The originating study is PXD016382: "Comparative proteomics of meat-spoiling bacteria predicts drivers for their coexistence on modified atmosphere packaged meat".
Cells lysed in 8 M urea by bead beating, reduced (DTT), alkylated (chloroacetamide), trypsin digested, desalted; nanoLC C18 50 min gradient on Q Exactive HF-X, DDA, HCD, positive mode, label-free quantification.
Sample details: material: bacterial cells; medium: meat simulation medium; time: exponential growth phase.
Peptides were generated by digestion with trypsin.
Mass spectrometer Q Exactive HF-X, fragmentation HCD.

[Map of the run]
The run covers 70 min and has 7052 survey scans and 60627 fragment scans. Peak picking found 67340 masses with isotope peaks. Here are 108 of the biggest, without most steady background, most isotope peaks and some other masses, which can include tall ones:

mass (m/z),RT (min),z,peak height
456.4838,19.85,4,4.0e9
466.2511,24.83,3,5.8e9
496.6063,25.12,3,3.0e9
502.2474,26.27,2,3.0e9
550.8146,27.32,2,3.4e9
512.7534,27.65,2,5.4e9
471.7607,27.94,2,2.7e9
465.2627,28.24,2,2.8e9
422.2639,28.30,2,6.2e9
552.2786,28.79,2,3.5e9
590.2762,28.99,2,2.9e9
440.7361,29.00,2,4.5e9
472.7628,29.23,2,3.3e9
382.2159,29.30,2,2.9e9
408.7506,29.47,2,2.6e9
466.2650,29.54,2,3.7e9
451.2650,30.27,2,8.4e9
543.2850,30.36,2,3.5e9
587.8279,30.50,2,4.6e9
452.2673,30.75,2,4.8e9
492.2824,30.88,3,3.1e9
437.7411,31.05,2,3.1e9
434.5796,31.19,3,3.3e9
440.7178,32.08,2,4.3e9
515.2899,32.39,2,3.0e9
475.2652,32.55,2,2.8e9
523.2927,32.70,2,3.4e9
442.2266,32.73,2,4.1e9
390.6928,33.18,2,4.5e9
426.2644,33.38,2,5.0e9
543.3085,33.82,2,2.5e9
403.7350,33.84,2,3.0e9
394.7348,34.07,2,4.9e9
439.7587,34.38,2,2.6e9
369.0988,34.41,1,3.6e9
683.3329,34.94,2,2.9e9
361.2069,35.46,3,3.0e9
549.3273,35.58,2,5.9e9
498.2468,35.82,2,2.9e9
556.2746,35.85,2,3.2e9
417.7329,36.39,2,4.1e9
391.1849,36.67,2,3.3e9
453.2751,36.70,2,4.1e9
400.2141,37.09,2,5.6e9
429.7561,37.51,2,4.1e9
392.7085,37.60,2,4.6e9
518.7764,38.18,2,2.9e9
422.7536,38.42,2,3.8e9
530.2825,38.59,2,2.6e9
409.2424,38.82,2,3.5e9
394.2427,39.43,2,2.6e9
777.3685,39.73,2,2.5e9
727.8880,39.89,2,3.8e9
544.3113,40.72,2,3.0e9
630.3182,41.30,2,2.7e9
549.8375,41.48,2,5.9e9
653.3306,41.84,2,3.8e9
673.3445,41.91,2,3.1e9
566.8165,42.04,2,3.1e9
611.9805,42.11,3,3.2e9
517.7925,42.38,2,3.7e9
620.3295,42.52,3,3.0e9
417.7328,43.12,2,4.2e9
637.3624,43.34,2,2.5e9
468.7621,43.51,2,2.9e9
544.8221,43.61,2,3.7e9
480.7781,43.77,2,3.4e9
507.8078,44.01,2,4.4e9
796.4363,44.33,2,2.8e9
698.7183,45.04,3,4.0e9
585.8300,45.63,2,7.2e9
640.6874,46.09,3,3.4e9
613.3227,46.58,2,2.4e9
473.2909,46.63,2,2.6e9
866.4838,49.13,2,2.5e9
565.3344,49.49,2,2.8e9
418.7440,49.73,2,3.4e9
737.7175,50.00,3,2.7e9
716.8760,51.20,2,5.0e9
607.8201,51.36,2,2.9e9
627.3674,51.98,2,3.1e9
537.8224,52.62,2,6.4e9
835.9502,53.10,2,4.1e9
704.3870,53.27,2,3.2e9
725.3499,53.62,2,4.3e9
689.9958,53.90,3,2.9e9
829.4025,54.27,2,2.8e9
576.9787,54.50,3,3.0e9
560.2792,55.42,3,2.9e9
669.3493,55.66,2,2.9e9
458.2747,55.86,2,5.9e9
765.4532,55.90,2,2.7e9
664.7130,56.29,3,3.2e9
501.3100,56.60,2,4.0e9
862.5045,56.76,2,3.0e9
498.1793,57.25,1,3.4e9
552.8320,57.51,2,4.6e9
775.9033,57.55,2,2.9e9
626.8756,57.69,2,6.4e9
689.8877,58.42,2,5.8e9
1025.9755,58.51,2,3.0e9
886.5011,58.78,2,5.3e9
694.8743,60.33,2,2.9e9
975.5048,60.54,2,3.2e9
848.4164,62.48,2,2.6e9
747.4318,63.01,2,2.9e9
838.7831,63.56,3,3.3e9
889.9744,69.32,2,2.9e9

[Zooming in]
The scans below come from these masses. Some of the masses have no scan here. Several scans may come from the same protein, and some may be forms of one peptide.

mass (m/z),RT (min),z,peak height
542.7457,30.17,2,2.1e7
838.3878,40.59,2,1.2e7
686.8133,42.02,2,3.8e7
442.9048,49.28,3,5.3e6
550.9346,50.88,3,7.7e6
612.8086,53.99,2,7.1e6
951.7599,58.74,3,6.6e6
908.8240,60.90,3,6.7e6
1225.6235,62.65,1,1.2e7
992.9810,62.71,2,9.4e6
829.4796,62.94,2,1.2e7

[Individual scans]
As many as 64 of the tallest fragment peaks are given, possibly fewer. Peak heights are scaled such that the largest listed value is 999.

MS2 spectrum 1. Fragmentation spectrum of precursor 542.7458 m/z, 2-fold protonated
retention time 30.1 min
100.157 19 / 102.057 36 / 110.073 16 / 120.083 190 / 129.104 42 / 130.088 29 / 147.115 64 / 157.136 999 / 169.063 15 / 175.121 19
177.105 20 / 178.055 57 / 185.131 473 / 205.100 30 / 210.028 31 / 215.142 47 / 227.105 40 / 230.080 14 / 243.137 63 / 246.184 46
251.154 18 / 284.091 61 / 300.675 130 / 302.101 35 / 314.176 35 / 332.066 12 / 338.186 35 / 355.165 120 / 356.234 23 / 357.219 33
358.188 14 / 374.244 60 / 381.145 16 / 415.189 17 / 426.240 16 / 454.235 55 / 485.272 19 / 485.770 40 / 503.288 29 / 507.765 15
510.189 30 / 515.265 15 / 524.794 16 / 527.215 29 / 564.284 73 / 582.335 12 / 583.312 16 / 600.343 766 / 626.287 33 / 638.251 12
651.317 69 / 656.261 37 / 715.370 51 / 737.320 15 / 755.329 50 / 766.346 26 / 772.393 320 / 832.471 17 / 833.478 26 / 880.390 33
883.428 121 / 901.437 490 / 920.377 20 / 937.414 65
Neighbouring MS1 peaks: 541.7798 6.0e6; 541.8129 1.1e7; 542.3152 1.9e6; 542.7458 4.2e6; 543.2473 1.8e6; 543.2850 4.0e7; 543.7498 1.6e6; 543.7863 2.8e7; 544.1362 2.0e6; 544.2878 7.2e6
ID: FGNDSPEYR
P(correct): 0.90
Fragment matches: 102.057 (immonium E) | 120.083 (immonium F) | 175.121 (y1) | 177.105 (a2) | 205.100 (b2) | 338.186 (y2) | 564.284 (y4) | 651.317 (y5) | 766.346 (y6) | 880.390 (y7) | 920.377 (y8-NH3) | 937.414 (y8)
Looks chimeric with: ALEGDPEQVK [z=2] - 147.115 (y1) | 185.131 (b2) | 246.184 (y2) | 314.176 (b3) | 374.244 (y3) | 503.288 (y4) | 600.343 (y5) | 715.370 (y6) | 772.393 (y7) | 901.437 (y8)

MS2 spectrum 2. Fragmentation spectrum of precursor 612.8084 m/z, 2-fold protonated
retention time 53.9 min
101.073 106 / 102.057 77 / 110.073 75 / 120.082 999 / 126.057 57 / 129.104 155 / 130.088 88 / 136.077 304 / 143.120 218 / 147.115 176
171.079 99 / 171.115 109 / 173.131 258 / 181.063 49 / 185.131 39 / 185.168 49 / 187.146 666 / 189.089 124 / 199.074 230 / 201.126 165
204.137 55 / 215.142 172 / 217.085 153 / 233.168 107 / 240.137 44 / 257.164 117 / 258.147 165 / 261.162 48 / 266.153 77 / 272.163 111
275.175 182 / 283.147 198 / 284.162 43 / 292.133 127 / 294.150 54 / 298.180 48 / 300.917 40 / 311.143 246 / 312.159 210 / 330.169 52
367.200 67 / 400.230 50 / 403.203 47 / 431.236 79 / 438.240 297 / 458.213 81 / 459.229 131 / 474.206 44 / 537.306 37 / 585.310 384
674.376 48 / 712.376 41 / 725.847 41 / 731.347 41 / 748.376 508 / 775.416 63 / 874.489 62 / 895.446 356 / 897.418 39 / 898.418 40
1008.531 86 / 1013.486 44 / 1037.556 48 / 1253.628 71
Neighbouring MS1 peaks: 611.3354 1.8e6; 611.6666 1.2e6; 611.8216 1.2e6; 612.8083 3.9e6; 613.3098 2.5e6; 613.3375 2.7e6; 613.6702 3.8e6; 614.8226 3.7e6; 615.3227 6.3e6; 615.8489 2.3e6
ID: ESLFYFYQK
P(correct): 0.99
Fragment matches: 101.073 (immonium Q) | 102.057 (a1) | 120.082 (immonium F) | 129.104 (y1-H2O) | 130.088 (y1-NH3) | 136.077 (immonium Y) | 147.115 (y1) | 173.131 (SL-CO internal) | 189.089 (a2) | 199.074 (b2-H2O) | 201.126 (SL internal) | 217.085 (b2) | 233.168 (LF-CO internal) | 257.164 (y2-H2O) | 258.147 (y2-NH3) | 261.162 (LF internal) | 275.175 (y2) | 283.147 (FY-CO internal) | 292.133 (YQ internal) | 311.143 (FY internal) | 312.159 (b3-H2O) | 330.169 (b3) | 438.240 (y3) | 458.213 (FYF internal) | 459.229 (b4-H2O) | 474.206 (YFY internal) | 585.310 (y4) | 731.347 (y5-NH3) | 748.376 (y5) | 895.446 (y6) | 1008.531 (y7)
Looks chimeric with: TITVAVDTYVTHAVYGK [z=3] - 204.137 (y2) | 215.142 (b2) | 367.200 (y3) | 537.306 (y5) | 775.416 (y7) | 874.489 (y8) | 1037.556 (y9) | 1253.628 (y11)

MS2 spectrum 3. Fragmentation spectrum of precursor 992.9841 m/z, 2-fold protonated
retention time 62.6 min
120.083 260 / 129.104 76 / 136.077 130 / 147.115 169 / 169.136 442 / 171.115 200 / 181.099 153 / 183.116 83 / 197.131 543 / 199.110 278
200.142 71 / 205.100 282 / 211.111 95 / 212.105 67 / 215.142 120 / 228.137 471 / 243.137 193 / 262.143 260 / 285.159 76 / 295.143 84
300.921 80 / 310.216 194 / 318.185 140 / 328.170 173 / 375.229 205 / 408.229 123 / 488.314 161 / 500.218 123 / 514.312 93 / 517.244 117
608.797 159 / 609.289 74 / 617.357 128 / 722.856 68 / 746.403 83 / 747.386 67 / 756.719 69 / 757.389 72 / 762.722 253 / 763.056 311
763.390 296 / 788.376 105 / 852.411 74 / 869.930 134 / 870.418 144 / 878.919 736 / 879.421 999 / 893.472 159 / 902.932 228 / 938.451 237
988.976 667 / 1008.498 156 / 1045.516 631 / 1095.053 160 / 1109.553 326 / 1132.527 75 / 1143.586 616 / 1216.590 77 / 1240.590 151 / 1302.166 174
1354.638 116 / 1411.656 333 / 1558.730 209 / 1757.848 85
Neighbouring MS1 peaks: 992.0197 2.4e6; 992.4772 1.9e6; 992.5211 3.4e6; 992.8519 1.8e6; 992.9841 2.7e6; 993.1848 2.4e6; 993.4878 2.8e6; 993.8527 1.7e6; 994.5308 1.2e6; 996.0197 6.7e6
ID: INPTFGNMTDFEELLDK isolated at M+1
P(correct): 0.99
Fragment matches: 120.083 (immonium F) | 129.104 (y1-H2O) | 147.115 (y1) | 200.142 (a2) | 211.111 (b2-NH3) | 228.137 (b2) | 262.143 (y2) | 375.229 (y3) | 408.229 (b4-H2O) | 488.314 (y4) | 517.244 (PTFGN internal) | 617.357 (y5) | 746.403 (y6) | 878.919 (y15 2+) | 879.421 (y15 2+ isotope) | 893.472 (y7) | 1008.498 (y8) | 1109.553 (y9) | 1240.590 (y10) | 1354.638 (y11) | 1411.656 (y12) | 1558.730 (y13)

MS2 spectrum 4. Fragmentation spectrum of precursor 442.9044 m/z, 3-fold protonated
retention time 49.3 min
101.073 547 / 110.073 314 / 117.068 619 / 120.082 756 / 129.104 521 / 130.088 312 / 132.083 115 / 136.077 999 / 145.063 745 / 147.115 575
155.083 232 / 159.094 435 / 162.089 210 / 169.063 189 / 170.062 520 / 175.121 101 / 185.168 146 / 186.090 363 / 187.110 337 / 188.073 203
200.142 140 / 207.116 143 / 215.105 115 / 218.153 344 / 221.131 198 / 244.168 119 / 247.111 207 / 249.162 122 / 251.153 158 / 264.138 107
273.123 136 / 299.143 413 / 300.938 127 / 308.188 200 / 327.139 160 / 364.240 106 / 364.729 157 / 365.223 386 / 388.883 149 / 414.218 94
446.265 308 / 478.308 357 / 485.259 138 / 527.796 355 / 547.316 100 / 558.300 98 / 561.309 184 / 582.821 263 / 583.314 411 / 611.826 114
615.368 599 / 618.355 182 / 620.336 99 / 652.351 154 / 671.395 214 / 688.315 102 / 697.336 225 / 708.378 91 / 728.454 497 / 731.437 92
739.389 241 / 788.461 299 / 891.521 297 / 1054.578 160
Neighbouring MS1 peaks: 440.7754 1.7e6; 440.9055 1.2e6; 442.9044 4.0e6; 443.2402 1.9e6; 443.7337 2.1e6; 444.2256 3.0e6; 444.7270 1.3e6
ID: SGQYYLHLFAK
P(correct): 0.99
Fragment matches: 101.073 (immonium Q) | 110.073 (immonium H) | 117.068 (a2) | 120.082 (immonium F) | 129.104 (y1-H2O) | 130.088 (y1-NH3) | 136.077 (immonium Y) | 145.063 (b2) | 147.115 (y1) | 186.090 (GQ internal) | 200.142 (y2-H2O) | 218.153 (y2) | 251.153 (LH internal) | 273.123 (b3) | 299.143 (YY-CO internal) | 308.188 (y5 2+) | 327.139 (YY internal) | 364.240 (LHL internal) | 364.729 (y6 2+) | 365.223 (y3) | 414.218 (YLH internal) | 446.265 (y7 2+) | 478.308 (y4) | 527.796 (y8 2+) | 583.314 (y9-NH3 2+) | 611.826 (y10-NH3 2+) | 615.368 (y5) | 620.336 (y10 2+) | 728.454 (y6) | 891.521 (y7) | 1054.578 (y8)

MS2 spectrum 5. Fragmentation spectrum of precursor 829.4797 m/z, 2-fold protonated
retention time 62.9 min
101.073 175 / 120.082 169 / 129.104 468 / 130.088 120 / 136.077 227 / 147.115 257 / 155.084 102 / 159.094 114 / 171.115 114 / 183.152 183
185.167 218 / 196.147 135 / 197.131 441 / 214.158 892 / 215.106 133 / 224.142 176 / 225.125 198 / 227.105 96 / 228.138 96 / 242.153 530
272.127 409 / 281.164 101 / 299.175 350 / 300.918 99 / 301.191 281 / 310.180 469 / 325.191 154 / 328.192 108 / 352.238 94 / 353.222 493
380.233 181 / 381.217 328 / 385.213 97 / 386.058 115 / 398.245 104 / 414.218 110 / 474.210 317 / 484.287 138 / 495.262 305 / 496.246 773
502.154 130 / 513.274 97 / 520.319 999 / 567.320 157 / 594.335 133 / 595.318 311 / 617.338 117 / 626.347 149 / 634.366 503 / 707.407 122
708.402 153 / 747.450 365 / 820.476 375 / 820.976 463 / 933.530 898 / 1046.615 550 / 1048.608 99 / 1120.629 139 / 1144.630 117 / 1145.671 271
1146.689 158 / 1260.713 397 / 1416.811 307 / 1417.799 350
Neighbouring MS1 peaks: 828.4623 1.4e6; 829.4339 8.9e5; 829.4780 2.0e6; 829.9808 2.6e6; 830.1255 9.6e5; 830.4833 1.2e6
ID: QLGVDVIWLNPIYK
P(correct): 0.99
Fragment matches: 101.073 (a1) | 129.104 (y1-H2O) | 130.088 (y1-NH3) | 136.077 (immonium Y) | 147.115 (y1) | 159.094 (immonium W) | 171.115 (LG internal) | 214.158 (a2) | 215.106 (VD internal) | 224.142 (b2-H2O) | 225.125 (b2-NH3) | 228.138 (LN internal) | 242.153 (b2) | 272.127 (GVD internal) | 281.164 (b3-H2O) | 299.175 (b3) | 310.180 (y2) | 325.191 (LNP internal) | 328.192 (DVI internal) | 380.233 (b4-H2O) | 381.217 (b4-NH3) | 385.213 (LGVD internal) | 398.245 (b4) | 414.218 (WLN internal) | 495.262 (b5-H2O) | 496.246 (b5-NH3) | 513.274 (b5) | 520.319 (y4) | 594.335 (b6-H2O) | 595.318 (b6-NH3) | 617.338 (y5-NH3) | 634.366 (y5) | 708.402 (b7-NH3) | 747.450 (y6) | 820.476 (parent-H2O 2+) | 820.976 (parent-H2O 2+ isotope) | 933.530 (y7) | 1046.615 (y8) | 1120.629 (b10-H2O) | 1260.713 (y10) | 1416.811 (y12)

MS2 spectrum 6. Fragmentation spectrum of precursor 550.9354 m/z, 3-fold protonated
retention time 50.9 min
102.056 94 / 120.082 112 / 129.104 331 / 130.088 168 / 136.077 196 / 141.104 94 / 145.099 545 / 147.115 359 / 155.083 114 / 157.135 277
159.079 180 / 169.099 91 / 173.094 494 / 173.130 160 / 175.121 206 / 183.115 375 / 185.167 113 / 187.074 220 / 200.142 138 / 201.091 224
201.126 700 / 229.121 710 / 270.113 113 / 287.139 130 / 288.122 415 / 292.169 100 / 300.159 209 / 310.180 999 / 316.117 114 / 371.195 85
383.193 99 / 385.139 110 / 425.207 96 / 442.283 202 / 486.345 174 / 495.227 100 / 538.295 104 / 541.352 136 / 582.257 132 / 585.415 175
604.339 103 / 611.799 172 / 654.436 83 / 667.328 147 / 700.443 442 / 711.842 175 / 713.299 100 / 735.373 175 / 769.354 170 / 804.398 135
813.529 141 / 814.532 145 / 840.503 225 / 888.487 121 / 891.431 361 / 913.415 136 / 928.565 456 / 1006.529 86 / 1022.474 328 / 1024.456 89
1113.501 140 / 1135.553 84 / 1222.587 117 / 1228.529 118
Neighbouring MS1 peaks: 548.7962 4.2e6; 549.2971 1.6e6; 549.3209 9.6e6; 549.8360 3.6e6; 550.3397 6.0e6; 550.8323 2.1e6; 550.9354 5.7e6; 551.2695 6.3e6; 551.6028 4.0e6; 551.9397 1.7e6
ID: LDAESLMSHELDYK
P(correct): 0.75
Fragment matches: 102.056 (immonium E) | 129.104 (y1-H2O) | 130.088 (y1-NH3) | 136.077 (immonium Y) | 147.115 (y1) | 201.126 (a2) | 229.121 (b2) | 270.113 (AES-H2O internal) | 288.122 (AES internal) | 292.169 (y2-H2O) | 300.159 (b3) | 310.180 (y2) | 316.117 (DAE internal) | 425.207 (y3) | 495.227 (HELD internal) | 538.295 (y4) | 611.799 (y10 2+) | 711.842 (y12 2+) | 769.354 (y13 2+) | 804.398 (y6) | 891.431 (y7) | 1022.474 (y8) | 1113.501 (b10) | 1135.553 (y9) | 1222.587 (y10)

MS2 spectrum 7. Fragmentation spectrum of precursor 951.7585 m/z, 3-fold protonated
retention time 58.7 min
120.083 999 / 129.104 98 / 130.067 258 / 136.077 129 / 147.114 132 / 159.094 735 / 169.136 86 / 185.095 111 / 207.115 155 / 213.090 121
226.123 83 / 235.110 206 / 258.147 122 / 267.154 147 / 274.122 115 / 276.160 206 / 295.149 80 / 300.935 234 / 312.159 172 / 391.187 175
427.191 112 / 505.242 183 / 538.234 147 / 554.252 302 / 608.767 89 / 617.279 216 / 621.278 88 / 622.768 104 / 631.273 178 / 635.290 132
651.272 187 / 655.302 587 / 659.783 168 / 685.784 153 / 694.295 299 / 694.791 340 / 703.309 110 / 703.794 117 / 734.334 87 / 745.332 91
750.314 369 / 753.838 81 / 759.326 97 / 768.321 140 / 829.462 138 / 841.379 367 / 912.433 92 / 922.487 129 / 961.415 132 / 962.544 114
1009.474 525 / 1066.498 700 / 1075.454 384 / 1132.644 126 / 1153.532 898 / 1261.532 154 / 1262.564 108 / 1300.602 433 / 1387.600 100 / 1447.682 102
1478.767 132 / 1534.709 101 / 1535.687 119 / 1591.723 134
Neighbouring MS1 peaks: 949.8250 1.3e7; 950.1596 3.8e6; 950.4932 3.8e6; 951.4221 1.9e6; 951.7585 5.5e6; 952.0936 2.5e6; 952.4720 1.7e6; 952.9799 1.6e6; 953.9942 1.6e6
ID: DPVDGHEPNNWGSFFSGPAWTYDEK isolated at M+1
P(correct): 0.99
Fragment matches: 120.083 (immonium F) | 129.104 (y1-H2O) | 130.067 (y2-NH3 2+) | 136.077 (immonium Y) | 147.114 (y1) | 159.094 (immonium W) | 185.095 (a2) | 207.115 (SF-CO internal) | 213.090 (b2) | 226.123 (GPA internal) | 235.110 (SF internal) | 258.147 (y2-H2O) | 267.154 (FF-CO internal) | 276.160 (y2) | 295.149 (FF internal) | 312.159 (b3) | 391.187 (y3) | 427.191 (b4) | 505.242 (y8 2+) | 538.234 (b10 2+) | 554.252 (y4) | 621.278 (b6) | 622.768 (b11-NH3 2+) | 631.273 (b11 2+) | 635.290 (PVDGHE internal) | 651.272 (b12-NH3 2+) | 655.302 (y5) | 659.783 (b12 2+) | 694.295 (b13-H2O 2+) | 694.791 (b13-NH3 2+) | 703.309 (b13 2+) | 750.314 (b7) | 768.321 (b14-NH3 2+) | 841.379 (y6) | 912.433 (y7) | 961.415 (b9) | 1009.474 (y8) | 1066.498 (y9) | 1075.454 (b10) | 1153.532 (y10) | 1261.532 (b11) | 1300.602 (y11) | 1387.600 (b13-H2O) | 1447.682 (y12) | 1534.709 (y13) | 1591.723 (y14)

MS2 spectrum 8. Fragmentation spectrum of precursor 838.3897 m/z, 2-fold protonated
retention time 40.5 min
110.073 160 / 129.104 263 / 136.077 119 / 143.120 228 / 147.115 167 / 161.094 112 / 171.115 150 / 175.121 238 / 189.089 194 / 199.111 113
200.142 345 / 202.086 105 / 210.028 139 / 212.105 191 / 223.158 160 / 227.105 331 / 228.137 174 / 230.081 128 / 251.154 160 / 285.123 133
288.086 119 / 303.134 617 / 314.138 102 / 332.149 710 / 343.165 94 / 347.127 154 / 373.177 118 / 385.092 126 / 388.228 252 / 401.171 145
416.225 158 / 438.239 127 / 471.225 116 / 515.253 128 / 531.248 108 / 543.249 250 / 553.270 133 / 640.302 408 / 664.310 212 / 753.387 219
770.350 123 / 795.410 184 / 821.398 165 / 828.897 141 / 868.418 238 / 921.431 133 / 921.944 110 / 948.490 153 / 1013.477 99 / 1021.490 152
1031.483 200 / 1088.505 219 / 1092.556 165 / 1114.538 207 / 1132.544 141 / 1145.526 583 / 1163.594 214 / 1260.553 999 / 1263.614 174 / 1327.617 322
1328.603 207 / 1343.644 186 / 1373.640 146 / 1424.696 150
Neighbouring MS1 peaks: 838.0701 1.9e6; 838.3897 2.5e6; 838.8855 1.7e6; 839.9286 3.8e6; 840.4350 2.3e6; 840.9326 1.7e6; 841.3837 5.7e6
ID: TSNIDGGYDISDYQK
P(correct): 0.99
Fragment matches: 129.104 (y1-H2O) | 136.077 (immonium Y) | 147.115 (y1) | 161.094 (a2) | 189.089 (b2) | 230.081 (DGG internal) | 285.123 (b3-H2O) | 303.134 (b3) | 343.165 (NID internal) | 438.239 (y3) | 531.248 (b5) | 553.270 (y4) | 640.302 (y5) | 753.387 (y6) | 868.418 (y7) | 1013.477 (y8-H2O) | 1031.483 (y8) | 1088.505 (y9) | 1145.526 (y10) | 1260.553 (y11) | 1373.640 (y12)

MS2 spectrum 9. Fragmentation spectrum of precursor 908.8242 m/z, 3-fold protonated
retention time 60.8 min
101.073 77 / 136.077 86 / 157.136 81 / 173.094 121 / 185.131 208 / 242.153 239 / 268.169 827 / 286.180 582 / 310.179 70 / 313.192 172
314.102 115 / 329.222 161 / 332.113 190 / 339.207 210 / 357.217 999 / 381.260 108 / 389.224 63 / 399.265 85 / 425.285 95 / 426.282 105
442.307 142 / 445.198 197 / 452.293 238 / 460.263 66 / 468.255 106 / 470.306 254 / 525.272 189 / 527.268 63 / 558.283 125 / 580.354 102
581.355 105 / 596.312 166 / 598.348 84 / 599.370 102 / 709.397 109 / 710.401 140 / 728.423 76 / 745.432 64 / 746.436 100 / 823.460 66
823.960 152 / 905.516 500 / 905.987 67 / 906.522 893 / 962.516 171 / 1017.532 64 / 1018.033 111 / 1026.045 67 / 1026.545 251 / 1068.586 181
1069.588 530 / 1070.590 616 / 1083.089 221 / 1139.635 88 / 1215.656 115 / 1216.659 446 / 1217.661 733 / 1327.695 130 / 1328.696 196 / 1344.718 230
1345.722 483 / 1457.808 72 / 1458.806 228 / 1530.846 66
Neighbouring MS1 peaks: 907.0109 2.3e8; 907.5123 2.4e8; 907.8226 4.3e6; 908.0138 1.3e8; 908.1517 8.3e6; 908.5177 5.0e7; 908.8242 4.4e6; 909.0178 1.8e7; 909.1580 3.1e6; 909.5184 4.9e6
ID: DSELLIQN[+0.9840]YPDVTSSLLRPYEIR isolated at M+2
P(correct): 0.50
Lower-ranked matches: DSELLIQNYPDVTSSLLRPYEIR isolated at M+3 (0.10)
Fragment matches, assuming the first: 136.077 (immonium Y) | 314.102 (b3-H2O) | 332.113 (b3) | 445.198 (b4) | 558.283 (b5) | 823.460 (y14 2+) | 823.960 (y14 2+ isotope) | 1017.532 (y17-H2O 2+) | 1018.033 (y17-H2O 2+ isotope) | 1216.659 (y10-NH3) | 1217.661 (y10-NH3 isotope) | 1530.846 (y13-H2O)

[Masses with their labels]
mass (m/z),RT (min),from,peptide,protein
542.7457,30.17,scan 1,FGNDSPEYR,Alpha-glucosidase (A0AB35FWI1)
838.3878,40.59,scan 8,TSNIDGGYDISDYQK,Alpha-glucosidase (A0AB35FWI1)
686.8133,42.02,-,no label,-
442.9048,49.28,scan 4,SGQYYLHLFAK,Alpha-glucosidase (A0AB35FWI1)
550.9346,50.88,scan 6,LDAESLMSHELDYK (uncertain),-
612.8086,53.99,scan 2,ESLFYFYQK,Alpha-glucosidase (A0AB35FWI1)
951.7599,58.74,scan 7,DPVDGHEPNNWGSFFSGPAWTYDEK isolated at M+1,Alpha-glucosidase (A0AB35FWI1)
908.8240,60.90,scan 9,DSELLIQN[+0.9840]YPDVTSSLLRPYEIR isolated at M+2 (only a guess),"Alpha-glucosidase (A0AB35FWI1), if the peptide is right"
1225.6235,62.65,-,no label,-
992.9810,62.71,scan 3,INPTFGNMTDFEELLDK isolated at M+1,Alpha-glucosidase (A0AB35FWI1)
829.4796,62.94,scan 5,QLGVDVIWLNPIYK,Alpha-glucosidase (A0AB35FWI1)

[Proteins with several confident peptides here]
- Scans 1, 2, 3, 4, 5, 7 and 8: 7 peptides of Alpha-glucosidase (KII88_00375, A0AB35FWI1). These scans cover residues 43-88, 133-168, 344-352 and 467-475 of its 563 residues. Scan 9 may belong here too.